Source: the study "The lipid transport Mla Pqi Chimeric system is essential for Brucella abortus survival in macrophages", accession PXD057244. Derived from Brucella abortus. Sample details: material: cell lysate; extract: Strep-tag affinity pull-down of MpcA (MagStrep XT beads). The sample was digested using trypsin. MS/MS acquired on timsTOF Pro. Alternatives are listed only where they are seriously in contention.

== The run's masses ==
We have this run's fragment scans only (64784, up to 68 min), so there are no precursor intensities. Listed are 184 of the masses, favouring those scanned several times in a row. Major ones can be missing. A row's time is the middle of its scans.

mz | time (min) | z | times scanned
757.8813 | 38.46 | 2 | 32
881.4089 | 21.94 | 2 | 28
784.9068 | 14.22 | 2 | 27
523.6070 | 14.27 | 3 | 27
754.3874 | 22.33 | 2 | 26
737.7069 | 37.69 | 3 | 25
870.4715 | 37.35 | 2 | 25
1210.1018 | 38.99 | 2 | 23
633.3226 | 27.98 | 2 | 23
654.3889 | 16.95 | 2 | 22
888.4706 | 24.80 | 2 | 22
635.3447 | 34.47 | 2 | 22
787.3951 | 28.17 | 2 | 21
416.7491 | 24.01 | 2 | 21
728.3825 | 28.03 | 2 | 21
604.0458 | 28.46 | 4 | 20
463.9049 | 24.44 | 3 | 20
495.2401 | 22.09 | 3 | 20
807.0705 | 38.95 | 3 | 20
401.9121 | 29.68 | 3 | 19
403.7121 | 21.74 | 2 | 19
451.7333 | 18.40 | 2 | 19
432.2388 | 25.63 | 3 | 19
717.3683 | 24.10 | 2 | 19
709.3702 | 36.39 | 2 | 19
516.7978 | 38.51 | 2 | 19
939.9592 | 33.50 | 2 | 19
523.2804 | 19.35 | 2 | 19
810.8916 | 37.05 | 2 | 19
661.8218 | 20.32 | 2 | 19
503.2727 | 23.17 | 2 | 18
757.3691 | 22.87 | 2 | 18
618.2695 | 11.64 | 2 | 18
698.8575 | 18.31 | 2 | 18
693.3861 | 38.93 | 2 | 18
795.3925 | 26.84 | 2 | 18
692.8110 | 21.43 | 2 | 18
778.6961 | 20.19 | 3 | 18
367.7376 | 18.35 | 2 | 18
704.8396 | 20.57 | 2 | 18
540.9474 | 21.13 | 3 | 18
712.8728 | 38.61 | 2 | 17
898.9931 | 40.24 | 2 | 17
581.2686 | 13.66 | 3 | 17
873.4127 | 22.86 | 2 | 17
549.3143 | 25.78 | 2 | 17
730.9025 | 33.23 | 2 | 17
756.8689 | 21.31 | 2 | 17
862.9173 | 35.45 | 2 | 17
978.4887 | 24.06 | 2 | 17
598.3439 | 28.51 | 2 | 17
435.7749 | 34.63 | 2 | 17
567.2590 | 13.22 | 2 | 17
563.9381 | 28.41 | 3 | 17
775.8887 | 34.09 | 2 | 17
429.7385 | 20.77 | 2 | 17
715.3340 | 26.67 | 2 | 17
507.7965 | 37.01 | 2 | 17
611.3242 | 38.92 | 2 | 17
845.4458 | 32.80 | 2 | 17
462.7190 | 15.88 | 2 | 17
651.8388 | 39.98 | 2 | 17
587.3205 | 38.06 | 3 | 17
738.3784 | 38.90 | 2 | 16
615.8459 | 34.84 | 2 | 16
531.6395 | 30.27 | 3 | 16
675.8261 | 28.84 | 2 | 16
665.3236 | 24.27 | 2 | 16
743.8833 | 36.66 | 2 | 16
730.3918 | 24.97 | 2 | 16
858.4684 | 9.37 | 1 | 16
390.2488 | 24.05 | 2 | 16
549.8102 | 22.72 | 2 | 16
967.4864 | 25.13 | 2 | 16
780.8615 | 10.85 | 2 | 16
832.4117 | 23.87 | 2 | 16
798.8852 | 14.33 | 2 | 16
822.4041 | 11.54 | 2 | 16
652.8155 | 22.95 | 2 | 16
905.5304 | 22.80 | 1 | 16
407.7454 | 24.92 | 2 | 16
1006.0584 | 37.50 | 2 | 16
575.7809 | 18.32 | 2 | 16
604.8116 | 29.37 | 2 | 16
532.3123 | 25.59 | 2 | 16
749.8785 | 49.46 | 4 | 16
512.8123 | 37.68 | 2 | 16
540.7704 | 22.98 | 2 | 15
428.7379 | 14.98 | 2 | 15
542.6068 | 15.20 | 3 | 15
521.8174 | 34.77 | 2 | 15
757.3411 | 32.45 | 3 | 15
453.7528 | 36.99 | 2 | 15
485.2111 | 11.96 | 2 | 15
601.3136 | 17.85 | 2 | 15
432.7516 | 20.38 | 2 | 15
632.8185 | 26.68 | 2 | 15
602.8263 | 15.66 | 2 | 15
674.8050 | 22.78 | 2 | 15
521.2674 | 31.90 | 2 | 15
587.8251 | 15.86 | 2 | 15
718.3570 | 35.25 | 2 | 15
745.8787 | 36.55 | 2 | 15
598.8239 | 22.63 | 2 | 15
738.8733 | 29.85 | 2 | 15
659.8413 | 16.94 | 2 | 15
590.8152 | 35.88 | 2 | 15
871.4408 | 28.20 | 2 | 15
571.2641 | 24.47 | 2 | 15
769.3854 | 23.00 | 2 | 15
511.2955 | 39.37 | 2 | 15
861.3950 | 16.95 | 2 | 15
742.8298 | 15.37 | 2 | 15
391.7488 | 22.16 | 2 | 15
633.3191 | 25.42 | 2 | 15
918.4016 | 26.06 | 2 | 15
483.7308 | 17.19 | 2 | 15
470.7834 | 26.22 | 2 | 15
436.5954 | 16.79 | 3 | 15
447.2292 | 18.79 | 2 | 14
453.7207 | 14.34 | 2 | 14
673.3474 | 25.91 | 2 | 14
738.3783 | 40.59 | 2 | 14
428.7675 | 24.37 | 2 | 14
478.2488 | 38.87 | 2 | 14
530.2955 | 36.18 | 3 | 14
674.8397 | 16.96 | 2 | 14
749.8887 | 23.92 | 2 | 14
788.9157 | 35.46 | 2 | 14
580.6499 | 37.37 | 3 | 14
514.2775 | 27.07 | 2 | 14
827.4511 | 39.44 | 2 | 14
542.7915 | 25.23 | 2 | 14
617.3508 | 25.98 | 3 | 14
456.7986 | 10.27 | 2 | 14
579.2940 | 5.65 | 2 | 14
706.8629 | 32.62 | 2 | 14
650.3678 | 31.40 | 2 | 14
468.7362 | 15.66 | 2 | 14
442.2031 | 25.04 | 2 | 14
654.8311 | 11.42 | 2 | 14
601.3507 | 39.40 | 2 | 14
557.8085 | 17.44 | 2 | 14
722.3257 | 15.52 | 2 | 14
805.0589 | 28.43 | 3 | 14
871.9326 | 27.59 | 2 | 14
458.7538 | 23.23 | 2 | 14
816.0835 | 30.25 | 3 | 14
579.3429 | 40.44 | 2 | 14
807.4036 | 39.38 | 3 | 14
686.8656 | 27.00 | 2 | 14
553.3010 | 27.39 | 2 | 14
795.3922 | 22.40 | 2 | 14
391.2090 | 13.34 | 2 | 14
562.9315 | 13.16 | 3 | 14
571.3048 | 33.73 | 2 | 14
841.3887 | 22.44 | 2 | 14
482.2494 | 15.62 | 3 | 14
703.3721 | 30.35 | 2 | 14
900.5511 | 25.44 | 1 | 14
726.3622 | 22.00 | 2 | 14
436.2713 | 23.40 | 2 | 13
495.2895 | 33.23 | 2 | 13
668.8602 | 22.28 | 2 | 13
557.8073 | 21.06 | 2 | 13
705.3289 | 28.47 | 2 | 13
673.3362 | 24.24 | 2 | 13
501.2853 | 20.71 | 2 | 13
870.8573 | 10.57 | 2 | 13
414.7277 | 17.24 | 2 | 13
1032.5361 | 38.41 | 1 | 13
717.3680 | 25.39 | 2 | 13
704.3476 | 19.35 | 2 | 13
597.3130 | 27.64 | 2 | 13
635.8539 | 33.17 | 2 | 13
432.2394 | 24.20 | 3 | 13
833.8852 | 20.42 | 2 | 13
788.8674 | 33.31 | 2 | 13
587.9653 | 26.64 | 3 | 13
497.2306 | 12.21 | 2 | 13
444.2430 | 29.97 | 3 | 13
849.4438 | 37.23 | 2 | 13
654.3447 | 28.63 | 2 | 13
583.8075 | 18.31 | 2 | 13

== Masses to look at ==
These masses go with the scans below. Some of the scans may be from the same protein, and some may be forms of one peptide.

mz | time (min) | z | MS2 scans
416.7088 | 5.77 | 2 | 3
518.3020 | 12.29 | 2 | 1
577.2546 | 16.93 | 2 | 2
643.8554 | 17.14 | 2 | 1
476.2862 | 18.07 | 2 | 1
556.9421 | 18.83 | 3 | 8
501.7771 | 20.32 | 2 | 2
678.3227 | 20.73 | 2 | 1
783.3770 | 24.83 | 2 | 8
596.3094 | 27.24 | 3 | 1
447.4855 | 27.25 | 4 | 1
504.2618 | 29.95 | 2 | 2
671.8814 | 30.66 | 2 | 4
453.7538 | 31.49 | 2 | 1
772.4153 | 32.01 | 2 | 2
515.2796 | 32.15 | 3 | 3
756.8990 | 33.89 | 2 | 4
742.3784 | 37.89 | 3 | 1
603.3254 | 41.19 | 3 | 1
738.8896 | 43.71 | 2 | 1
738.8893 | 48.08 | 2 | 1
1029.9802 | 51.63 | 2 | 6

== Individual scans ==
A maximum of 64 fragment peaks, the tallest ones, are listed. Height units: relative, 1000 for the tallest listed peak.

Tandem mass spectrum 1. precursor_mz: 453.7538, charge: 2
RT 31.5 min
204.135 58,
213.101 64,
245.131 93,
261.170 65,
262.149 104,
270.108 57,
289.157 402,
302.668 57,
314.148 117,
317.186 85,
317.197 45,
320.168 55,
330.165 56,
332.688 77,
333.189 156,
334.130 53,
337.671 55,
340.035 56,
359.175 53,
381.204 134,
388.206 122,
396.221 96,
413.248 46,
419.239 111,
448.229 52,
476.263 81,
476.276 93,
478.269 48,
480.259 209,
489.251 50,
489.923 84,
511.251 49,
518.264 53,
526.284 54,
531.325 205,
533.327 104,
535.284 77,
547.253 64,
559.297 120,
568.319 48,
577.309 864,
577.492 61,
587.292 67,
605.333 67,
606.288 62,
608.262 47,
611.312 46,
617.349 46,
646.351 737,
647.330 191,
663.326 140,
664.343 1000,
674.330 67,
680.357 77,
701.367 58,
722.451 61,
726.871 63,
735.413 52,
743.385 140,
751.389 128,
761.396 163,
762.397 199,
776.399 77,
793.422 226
Ions assigned: none made
Top hit: no peptide assigned
Part of the spectrum fits: FPSPFASR (2+, m/z 454.73): 245.131 [b2] | 262.149 [y2] | 333.189 [y3] | 480.259 [y4] | 577.309 [y5] | 664.343 [y6] | 761.396 [y7]

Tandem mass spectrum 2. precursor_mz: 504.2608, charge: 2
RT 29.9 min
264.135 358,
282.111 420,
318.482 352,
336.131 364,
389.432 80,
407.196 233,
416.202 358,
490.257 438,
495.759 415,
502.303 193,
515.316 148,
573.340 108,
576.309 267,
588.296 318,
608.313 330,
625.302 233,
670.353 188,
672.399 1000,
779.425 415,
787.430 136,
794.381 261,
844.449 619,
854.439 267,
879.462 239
Ions assigned: none made
Top hit: unassigned

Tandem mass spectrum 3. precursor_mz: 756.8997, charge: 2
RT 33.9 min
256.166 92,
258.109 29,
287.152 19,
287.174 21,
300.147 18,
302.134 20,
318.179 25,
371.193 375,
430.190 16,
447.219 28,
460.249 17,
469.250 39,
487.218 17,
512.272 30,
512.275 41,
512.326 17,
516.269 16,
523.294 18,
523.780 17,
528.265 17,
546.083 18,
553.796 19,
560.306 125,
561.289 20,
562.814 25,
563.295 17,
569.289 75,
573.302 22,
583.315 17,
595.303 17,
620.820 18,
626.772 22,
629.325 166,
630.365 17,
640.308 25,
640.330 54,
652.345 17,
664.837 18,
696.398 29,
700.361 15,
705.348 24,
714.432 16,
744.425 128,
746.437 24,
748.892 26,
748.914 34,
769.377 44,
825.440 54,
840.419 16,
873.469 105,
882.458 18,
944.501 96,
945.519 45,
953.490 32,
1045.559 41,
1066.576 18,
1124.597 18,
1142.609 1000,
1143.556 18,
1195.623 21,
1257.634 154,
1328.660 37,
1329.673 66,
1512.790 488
Ions assigned: 256.166 [b3] | 258.109 [int. AAD] | 302.134 [int. TAE] | 318.179 [y3] | 371.193 [b4] | 430.190 [y4-NH3] | 447.219 [y4] | 512.272 [int. PTAEL] | 560.306 [y5] | 563.295 [y11-NH3++] | 569.289 [b6] | 629.325 [y12++] | 640.330 [b7] | 664.837 [y13++] | 700.361 [y14++] | 744.425 [y7] | 769.377 [b8] | 873.469 [y8] | 882.458 [b9] | 944.501 [y9] | 953.490 [b10] | 1045.559 [y10] | 1066.576 [b11] | 1124.597 [y11-H2O] | 1142.609 [y11] | 1195.623 [b12] | 1257.634 [y12] | 1328.660 [y13] | 1512.790 [p]
Top hit: LAADPTAELALEGNK 99%

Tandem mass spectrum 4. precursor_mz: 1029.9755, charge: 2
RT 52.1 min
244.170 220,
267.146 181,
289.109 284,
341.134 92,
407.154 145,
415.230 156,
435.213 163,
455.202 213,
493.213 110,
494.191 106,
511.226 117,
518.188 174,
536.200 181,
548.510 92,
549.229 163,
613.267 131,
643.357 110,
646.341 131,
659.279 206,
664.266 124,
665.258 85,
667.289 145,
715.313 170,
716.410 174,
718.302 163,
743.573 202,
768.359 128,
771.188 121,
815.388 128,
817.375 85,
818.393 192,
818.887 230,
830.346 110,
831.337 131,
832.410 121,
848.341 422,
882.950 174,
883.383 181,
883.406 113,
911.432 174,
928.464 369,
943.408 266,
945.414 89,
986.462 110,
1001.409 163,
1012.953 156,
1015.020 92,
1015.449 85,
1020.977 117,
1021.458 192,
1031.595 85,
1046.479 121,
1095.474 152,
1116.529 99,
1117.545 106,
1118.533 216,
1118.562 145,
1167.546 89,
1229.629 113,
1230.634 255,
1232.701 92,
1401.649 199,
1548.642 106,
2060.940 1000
Ions assigned: none made
Top hit: unidentified

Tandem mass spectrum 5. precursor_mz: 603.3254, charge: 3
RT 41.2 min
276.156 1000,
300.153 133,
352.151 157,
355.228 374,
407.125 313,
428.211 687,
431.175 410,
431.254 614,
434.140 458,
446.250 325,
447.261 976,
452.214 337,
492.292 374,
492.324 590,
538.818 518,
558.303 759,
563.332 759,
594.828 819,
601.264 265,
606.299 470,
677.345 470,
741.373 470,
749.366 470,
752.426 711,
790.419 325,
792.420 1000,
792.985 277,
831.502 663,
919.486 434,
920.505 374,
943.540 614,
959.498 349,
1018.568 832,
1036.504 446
Ions assigned: none made
Top hit: no confident match

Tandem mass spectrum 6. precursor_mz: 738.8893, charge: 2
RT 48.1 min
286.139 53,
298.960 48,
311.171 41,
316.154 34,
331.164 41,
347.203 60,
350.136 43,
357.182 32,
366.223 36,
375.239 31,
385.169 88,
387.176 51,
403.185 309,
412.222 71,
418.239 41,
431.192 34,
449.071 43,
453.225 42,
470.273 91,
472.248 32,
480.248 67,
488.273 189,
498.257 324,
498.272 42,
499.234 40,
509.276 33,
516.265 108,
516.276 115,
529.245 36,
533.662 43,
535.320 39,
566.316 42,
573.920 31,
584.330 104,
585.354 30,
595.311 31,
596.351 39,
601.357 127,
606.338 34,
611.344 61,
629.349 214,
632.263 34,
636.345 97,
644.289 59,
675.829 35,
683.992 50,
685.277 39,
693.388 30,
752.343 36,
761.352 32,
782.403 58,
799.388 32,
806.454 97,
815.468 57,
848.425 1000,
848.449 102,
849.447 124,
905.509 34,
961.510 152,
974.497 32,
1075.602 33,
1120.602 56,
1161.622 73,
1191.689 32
Ions assigned: 347.203 [y3] | 385.169 [b4-H2O] | 403.185 [b4] | 418.239 [y4] | 431.192 [int. PDAF] | 472.248 [y9-H2O++] | 488.273 [a5] | 498.257 [b5-H2O] | 516.265 [b5] | 601.357 [a6] | 611.344 [b6-H2O] | 629.349 [b6] | 636.345 [y6] | 848.425 [y8] | 961.510 [y9] | 1161.622 [y11]
Top hit: SLDSLLPDAFATAR 99%

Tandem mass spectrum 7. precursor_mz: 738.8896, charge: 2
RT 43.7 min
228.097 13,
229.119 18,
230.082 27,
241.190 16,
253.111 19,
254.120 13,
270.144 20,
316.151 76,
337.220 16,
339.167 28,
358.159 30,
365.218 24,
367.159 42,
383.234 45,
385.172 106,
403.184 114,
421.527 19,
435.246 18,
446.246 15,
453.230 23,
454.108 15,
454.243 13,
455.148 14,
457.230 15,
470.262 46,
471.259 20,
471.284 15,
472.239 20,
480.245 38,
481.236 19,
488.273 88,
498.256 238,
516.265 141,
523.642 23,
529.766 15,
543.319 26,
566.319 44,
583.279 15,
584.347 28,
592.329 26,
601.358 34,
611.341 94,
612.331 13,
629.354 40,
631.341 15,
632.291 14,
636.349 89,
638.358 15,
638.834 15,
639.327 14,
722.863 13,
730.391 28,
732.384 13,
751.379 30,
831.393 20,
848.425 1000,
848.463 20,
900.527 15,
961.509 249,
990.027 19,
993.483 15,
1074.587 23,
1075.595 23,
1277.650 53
The same precursor as scan 6, but 4 min earlier. Recurring here: scan 6's b4, b5, b6, y6, y8 and y9.
Ions assigned: 229.119 [int. LD] | 316.151 [b3] | 385.172 [b4-H2O] | 403.184 [b4] | 488.273 [a5] | 498.256 [b5-H2O] | 516.265 [b5] | 601.358 [a6] | 611.341 [b6-H2O] | 629.354 [b6] | 636.349 [y6] | 638.834 [y12++] | 751.379 [y7] | 831.393 [y8-NH3] | 848.425 [y8] | 961.509 [y9] | 1074.587 [y10] | 1075.595 [y10 13C]
Top hit: SLDSLLPDAFATAR 99%

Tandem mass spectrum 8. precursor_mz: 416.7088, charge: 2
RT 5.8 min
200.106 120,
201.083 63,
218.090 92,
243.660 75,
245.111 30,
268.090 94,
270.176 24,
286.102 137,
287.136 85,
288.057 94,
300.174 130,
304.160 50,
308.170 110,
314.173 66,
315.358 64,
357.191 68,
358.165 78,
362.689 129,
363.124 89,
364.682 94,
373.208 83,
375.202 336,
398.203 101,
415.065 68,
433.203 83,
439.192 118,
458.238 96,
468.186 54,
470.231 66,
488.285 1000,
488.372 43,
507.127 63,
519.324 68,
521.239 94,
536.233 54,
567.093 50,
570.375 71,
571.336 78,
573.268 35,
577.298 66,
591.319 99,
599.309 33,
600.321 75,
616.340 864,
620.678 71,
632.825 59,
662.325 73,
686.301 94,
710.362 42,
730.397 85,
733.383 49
Ions assigned: 287.136 [y2-NH3] | 304.160 [y2] | 314.173 [int. LAE] | 357.191 [y3-H2O] | 364.682 [y6-NH3++] | 375.202 [y3] | 488.285 [y4] | 599.309 [y5-NH3] | 616.340 [y5]
Top hit: SEQLAER 90%

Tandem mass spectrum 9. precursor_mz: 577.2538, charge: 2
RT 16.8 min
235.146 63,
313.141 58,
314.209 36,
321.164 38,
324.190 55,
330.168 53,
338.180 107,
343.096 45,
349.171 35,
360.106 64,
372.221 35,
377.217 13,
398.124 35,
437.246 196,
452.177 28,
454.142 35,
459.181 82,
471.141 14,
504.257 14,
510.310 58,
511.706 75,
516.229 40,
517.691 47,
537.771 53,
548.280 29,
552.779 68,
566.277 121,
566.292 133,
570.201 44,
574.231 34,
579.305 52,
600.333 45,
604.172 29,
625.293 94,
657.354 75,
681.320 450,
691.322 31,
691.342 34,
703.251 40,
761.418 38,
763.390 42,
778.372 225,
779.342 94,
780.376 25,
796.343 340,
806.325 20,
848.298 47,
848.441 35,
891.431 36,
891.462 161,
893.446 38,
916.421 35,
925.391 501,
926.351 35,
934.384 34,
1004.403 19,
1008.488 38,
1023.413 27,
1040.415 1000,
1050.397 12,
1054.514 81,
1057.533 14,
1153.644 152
Ions assigned: 330.168 [a3] | 338.180 [y2] | 437.246 [y3] | 511.706 [y8-H2O++] | 548.280 [y4-H2O] | 566.292 [y4] | 570.201 [b5-H2O] | 681.320 [y5] | 796.343 [y6] | 925.391 [y7] | 1040.415 [y8]
Top hit: IDEDDEVYR 99%

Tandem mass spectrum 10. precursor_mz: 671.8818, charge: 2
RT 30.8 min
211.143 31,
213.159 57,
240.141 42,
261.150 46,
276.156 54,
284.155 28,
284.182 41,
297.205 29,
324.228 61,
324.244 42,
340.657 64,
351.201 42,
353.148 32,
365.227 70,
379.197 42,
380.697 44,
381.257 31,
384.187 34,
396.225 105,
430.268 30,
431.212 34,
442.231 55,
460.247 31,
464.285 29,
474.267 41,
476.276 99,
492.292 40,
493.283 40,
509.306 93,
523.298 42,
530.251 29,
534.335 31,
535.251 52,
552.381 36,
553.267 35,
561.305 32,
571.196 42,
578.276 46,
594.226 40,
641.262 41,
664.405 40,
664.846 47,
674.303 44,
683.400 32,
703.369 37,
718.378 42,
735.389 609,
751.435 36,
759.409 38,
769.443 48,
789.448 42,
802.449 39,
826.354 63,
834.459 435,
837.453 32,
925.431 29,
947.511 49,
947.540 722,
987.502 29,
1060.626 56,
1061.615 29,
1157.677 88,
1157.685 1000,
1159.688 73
Ions assigned: 211.143 [int. PI] | 213.159 [int. LV] | 276.156 [y2] | 324.228 [int. PIL] | 379.197 [b4-NH3] | 396.225 [b4] | 431.212 [int. TSIE] | 476.276 [y4] | 509.306 [b5] | 735.389 [y7] | 834.459 [y8] | 947.540 [y9] | 1060.626 [y10] | 1157.677 [y11]
Top hit: GQPILVGTTSIEK 99%

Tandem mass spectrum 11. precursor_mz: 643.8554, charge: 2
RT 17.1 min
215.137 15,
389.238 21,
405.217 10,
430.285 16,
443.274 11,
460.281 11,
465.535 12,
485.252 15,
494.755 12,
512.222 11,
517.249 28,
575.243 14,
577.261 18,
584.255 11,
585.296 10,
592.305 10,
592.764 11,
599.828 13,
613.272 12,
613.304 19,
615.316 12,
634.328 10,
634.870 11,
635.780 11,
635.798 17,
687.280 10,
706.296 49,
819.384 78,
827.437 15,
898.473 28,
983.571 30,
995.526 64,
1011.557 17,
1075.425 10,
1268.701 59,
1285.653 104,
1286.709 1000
Ions assigned: 389.238 [y3] | 405.217 [b7-H2O++] | 460.281 [y4] | 613.304 [b5] | 827.437 [b7] | 898.473 [b8] | 1011.557 [b9] | 1286.709 [p]
Top hit: QRAEQITALEK 90%

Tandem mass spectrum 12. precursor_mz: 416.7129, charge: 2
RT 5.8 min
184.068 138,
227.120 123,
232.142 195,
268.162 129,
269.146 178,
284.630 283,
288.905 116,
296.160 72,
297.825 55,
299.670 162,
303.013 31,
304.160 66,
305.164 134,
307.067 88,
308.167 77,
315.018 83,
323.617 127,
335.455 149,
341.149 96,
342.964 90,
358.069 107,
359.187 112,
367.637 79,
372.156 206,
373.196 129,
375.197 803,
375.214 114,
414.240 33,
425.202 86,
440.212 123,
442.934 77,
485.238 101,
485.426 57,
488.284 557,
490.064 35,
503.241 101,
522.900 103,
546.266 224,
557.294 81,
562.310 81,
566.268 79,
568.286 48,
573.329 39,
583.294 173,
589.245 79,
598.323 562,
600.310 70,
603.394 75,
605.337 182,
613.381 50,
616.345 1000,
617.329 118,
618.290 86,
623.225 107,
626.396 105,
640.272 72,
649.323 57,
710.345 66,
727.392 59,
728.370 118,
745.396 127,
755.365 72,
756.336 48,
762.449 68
Same precursor as scan 8 and at about the same time. The peaks in common include that scan's y2, y3, y4 and y5.
Ions assigned: 299.670 [y5-H2O++] | 304.160 [y2] | 373.196 [y6++] | 375.197 [y3] | 440.212 [b4-H2O] | 488.284 [y4] | 598.323 [y5-H2O] | 616.345 [y5] | 728.370 [y6-NH3] | 745.396 [y6]
Top hit: SEQLAER 99%

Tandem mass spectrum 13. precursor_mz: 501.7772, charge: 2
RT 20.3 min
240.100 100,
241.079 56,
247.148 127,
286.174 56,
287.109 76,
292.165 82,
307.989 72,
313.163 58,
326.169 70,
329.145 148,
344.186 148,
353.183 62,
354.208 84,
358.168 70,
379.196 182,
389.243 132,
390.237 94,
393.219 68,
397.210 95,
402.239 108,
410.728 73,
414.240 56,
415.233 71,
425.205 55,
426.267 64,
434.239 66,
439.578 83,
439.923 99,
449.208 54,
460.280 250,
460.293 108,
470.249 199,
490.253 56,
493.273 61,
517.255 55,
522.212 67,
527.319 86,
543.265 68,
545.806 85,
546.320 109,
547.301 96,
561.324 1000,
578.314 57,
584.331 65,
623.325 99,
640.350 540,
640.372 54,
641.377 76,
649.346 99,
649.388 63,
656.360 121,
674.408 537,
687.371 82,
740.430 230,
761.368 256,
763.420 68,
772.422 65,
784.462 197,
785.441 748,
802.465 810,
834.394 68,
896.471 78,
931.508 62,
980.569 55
Compared with scan 11, the neutral mass is about 284.16 Da lighter. Shared peaks include that scan's y3 and y4. Moved by the same mass: that scan's b5 to 329.145 (b3 here).
Ions assigned: 286.174 [int. ITA] | 329.145 [b3] | 389.243 [y3] | 393.219 [y7-NH3++] | 425.205 [b4-NH3] | 460.280 [y4] | 561.324 [y5] | 674.408 [y6] | 784.462 [y7-H2O] | 785.441 [y7-NH3] | 802.465 [y7] | 931.508 [y8]
Top hit: AEQITALEK 99%
Probably co-isolated: ALHAQGAIVGLHGTR (3+, m/z 500.95): 470.249 [y4] | 640.350 [y6] | 649.346 [b7] | 980.569 [y10]

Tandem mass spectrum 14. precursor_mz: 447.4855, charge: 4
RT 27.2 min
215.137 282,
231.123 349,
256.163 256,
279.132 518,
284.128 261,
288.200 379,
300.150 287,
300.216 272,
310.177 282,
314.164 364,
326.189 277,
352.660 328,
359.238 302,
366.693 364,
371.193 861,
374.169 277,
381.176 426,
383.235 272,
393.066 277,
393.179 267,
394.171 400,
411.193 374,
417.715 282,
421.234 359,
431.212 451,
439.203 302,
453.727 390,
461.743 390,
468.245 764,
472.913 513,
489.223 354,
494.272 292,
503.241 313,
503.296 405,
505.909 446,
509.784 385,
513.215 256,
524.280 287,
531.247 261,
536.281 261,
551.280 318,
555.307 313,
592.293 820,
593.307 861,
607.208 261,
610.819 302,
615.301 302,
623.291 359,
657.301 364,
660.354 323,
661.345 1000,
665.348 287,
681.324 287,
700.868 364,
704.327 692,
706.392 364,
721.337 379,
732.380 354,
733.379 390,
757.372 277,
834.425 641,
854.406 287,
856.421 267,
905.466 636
Compared with scan 3, this peptide measures about 274.13 Da heavier. Shared peaks include scan 3's b3 and b4. Shifted by that mass: that scan's y3 to 592.293 (y5 here), y4 to 721.337 (y6 here), y5 to 834.425 (y7 here).
Ions assigned: 256.163 [b3] | 352.660 [y6-NH3++] | 371.193 [b4] | 417.715 [y7++] | 421.234 [y3] | 468.245 [b5] | 472.913 [y13+++] | 509.784 [y9++] | 551.280 [b6-H2O] | 592.293 [y5] | 721.337 [y6] | 757.372 [y14-H2O++] | 834.425 [y7] | 905.466 [y8]
Top hit: LAADPTAELALEGNKHH 99%

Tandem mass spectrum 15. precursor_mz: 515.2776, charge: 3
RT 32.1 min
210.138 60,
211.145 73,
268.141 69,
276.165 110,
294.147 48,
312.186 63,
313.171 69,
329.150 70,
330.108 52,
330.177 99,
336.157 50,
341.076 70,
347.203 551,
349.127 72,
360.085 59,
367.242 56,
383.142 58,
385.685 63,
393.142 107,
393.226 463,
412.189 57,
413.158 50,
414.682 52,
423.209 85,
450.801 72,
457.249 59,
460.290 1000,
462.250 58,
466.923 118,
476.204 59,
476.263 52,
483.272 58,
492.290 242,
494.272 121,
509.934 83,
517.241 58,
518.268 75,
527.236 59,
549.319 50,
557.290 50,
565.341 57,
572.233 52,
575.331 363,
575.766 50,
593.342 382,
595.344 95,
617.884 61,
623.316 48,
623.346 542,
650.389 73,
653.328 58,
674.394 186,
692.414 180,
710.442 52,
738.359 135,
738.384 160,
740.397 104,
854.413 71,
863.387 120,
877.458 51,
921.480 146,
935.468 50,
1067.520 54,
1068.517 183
Ions assigned: 276.165 [y2] | 330.177 [y3-NH3] | 347.203 [y3] | 393.142 [int. NDY] | 393.226 [b4] | 460.290 [y4] | 492.290 [b5] | 518.268 [y9-NH3++] | 575.331 [b6-H2O] | 593.342 [b6] | 623.346 [y5] | 674.394 [b7-H2O] | 692.414 [b7] | 738.384 [y6] | 921.480 [b9] | 1067.520 [b10-NH3]
Top hit: GVHVVTVNDYLATR 99%

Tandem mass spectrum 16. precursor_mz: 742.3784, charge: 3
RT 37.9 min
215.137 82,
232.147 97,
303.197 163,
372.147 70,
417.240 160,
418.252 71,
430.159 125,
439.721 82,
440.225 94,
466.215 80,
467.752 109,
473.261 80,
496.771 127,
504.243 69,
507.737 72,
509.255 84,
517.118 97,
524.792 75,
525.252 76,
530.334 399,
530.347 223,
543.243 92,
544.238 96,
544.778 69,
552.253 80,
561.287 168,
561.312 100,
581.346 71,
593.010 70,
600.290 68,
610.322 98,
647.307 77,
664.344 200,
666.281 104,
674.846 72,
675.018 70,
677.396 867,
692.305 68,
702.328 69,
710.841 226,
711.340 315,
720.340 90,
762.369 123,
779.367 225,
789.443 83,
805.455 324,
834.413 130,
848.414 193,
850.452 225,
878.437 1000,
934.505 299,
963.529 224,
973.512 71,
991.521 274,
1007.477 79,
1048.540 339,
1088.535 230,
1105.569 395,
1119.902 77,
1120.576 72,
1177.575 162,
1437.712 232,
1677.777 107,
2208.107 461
Ions assigned: none made
Top hit: unassigned

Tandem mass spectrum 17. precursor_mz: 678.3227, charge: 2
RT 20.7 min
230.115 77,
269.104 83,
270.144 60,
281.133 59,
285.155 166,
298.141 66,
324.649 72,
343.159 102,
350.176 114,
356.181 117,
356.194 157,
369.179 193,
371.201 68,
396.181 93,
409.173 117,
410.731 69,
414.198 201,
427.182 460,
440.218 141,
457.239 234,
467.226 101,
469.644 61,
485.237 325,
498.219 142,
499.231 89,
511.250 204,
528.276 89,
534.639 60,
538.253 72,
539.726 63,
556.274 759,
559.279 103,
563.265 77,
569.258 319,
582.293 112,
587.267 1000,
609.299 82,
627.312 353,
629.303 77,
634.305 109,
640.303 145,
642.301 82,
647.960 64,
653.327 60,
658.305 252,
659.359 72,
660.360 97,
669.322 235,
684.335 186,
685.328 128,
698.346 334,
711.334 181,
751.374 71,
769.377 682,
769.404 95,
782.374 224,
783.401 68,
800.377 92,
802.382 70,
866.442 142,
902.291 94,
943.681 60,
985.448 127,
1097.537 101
Ions assigned: 230.115 [a2] | 440.218 [b4-H2O] | 569.258 [y5-H2O] | 669.322 [p-H2O++] | 684.335 [y6] | 751.374 [b7-H2O] | 769.377 [b7] | 783.401 [y7] | 985.448 [y9]
Top hit: QELSDVPEGPER 90%

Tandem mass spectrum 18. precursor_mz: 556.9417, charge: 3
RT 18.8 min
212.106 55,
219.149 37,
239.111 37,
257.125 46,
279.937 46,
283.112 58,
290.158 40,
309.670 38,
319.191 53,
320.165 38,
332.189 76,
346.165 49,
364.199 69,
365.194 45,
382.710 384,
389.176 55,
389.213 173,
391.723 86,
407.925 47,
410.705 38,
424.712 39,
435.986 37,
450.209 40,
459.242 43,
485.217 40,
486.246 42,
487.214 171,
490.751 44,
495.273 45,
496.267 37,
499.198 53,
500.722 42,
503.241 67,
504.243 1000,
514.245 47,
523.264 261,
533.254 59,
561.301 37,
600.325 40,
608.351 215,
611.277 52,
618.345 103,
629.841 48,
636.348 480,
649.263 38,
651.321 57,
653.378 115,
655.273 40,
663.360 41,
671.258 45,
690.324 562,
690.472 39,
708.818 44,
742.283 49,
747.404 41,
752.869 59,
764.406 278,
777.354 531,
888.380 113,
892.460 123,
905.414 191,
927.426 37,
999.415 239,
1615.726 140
Ions assigned: none made
Top hit: no peptide assigned

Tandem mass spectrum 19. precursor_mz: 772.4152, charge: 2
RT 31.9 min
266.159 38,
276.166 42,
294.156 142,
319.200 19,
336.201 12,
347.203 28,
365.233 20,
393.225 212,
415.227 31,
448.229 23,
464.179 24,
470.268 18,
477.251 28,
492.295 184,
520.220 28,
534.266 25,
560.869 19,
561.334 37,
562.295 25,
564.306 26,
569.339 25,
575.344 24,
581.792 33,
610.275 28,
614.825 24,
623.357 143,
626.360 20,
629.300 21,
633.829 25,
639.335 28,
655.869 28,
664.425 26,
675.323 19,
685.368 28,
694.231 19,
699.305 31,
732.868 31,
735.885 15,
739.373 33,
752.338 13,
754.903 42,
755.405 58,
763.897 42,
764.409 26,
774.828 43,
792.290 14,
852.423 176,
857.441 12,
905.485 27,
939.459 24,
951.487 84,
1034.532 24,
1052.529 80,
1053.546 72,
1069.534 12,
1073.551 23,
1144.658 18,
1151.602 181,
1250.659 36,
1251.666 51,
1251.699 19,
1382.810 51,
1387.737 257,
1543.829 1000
The same neutral mass as scan 15, at another charge and at about the same time. Shared peaks include that scan's b4, b5, y2, y3 and y5.
Ions assigned: 266.159 [a3] | 276.166 [y2] | 294.156 [b3] | 336.201 [int. VHV] | 347.203 [y3] | 393.225 [b4] | 492.295 [b5] | 534.266 [b10-NH3++] | 623.357 [y5] | 685.368 [b13++] | 763.897 [p-NH3++] | 852.423 [y7] | 951.487 [y8] | 1034.532 [y9-H2O] | 1052.529 [y9] | 1151.602 [y10] | 1250.659 [y11] | 1251.666 [y11 13C] | 1387.737 [y12] | 1543.829 [p]
Top hit: GVHVVTVNDYLATR 99%

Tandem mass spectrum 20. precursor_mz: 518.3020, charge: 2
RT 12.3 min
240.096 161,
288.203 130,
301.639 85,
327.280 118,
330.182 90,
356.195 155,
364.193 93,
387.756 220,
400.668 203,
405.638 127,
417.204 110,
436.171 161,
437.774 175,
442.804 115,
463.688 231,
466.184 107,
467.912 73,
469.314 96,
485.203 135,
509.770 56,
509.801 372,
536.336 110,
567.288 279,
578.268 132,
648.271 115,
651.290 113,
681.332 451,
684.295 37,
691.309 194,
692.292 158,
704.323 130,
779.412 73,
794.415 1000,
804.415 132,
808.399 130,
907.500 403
Ions assigned: 327.280 [a3] | 356.195 [int. INQ] | 469.314 [b4] | 567.288 [y4] | 681.332 [y5] | 794.415 [y6] | 907.500 [y7]
Top hit: KIINQYTR 99%

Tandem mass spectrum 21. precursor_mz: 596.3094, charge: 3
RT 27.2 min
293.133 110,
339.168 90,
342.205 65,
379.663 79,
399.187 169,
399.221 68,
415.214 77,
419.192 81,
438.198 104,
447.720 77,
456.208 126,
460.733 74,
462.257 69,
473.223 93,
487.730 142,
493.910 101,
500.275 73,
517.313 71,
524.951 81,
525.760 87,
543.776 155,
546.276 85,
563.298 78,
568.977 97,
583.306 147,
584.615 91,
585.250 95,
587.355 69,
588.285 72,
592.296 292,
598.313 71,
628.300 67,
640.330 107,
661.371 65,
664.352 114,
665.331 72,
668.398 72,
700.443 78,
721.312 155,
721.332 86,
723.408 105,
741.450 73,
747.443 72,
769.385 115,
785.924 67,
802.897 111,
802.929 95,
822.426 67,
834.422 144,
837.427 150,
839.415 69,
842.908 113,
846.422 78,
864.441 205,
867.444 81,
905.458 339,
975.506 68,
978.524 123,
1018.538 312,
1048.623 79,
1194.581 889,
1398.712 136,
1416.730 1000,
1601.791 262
The same neutral mass as scan 14, at another charge and at about the same time. The peaks in common include scan 14's y5, y6, y7 and y8.
Ions assigned: 293.133 [y2] | 399.187 [int. PTAE] | 583.306 [int. PTAELA] | 592.296 [y5] | 640.330 [b7] | 721.332 [y6] | 769.385 [b8] | 834.422 [y7] | 837.427 [y16++] | 864.441 [b9-H2O] | 905.458 [y8] | 1018.538 [y9] | 1398.712 [y13-H2O] | 1416.730 [y13]
Top hit: LAADPTAELALEGNKHH 99%

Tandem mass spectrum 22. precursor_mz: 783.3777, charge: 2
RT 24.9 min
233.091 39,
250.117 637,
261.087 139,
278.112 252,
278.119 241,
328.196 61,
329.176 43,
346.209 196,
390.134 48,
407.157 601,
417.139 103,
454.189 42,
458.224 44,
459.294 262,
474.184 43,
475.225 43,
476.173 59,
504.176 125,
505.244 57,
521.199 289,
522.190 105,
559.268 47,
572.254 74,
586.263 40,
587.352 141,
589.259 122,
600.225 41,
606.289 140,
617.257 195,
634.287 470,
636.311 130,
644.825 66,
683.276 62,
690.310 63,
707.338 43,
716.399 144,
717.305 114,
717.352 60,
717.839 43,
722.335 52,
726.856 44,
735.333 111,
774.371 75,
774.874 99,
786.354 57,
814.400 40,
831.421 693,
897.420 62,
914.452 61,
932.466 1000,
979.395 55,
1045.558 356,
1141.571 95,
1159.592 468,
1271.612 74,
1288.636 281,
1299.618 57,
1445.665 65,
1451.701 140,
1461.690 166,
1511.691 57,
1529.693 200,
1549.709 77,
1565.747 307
Ions assigned: 250.117 [a2] | 261.087 [b2-NH3] | 278.112 [b2] | 328.196 [y3-H2O] | 329.176 [y3-NH3] | 346.209 [y3] | 390.134 [b3-NH3] | 407.157 [b3] | 458.224 [y8-NH3++] | 459.294 [y4] | 474.184 [int. TDEQ] | 504.176 [b4-NH3] | 521.199 [b4] | 587.352 [y5] | 606.289 [a5] | 617.257 [b5-NH3] | 634.287 [b5] | 636.311 [y11-NH3++] | 644.825 [y11++] | 707.338 [a6] | 716.399 [y6] | 717.352 [y12-H2O++] | 717.839 [y12-NH3++] | 735.333 [b6] | 774.371 [p-H2O++] | 774.874 [p-NH3++] | 814.400 [y7-NH3] | 831.421 [y7] | 914.452 [y8-H2O] | 932.466 [y8] | 979.395 [b8] | 1045.558 [y9] | 1141.571 [y10-H2O] | 1159.592 [y10] | 1271.612 [y11-NH3] | 1288.636 [y11] | 1451.701 [y12] | 1565.747 [p]
Top hit: NYENLTDEQLQAK 99%

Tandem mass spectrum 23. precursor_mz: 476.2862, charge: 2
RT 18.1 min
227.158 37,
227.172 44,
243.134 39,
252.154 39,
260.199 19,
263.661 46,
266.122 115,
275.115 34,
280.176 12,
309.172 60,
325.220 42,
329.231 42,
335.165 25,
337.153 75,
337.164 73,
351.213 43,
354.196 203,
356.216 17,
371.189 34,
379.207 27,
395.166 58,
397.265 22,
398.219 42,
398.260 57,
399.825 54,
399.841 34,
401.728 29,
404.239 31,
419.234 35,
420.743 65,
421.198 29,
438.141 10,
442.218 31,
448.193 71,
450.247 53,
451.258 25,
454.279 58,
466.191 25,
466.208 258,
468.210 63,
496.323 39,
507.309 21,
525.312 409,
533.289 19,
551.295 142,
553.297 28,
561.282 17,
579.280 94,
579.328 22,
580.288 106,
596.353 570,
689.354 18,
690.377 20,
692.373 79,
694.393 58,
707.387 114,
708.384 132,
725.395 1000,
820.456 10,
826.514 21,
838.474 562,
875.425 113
Ions assigned: 227.172 [b2] | 243.134 [int. LE] | 260.199 [y2] | 337.164 [int. AAGH] | 354.196 [y7-H2O++] | 356.216 [b3] | 379.207 [int. AGHL] | 454.279 [y4] | 525.312 [y5] | 579.328 [y6-NH3] | 596.353 [y6] | 692.373 [b7] | 707.387 [y7-H2O] | 725.395 [y7] | 820.456 [y8-H2O] | 838.474 [y8]
Top hit: LLEAAGHLK 99%

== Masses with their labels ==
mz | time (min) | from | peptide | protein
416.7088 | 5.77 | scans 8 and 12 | SEQLAER | secA
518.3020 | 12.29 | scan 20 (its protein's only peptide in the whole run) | KIINQYTR | secY (rests on one peptide)
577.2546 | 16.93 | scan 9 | IDEDDEVYR | secA
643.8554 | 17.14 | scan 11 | QRAEQITALEK | secA
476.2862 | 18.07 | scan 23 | LLEAAGHLK | secA
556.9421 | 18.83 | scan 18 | no label | -
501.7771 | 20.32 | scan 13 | AEQITALEK | secA
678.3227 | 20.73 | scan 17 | QELSDVPEGPER | secA
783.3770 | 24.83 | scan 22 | NYENLTDEQLQAK | secA
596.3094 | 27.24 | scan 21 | LAADPTAELALEGNKHH | cydX
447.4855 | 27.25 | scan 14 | LAADPTAELALEGNKHH | cydX
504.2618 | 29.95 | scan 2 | no label | -
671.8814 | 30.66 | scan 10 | GQPILVGTTSIEK | secA
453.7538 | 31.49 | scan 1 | no label | -
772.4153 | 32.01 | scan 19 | GVHVVTVNDYLATR | secA
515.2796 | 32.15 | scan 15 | GVHVVTVNDYLATR | secA
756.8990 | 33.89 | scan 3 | LAADPTAELALEGNK | cydX
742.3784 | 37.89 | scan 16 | no label | -
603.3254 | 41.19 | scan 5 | no label | -
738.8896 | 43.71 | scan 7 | SLDSLLPDAFATAR | secA
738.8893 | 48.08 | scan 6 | SLDSLLPDAFATAR | secA
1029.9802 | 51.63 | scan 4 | no label | -

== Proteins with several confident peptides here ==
- Scans 3, 14 and 21: 2 peptides of Cytochrome bd ubiquinol oxidase subunit X (cydX, Q2YKD6). These scans cover residues 35-51 of its 51 residues.
- Scans 6, 7, 8, 9, 10, 11, 12, 13, 15, 17, 19, 22 and 23: 10 peptides of Protein translocase subunit SecA (secA, Q57AV4). These scans cover residues 25-48, 61-74, 127-140, 275-283, 410-418, 438-457 and 515-526 of its 906 residues.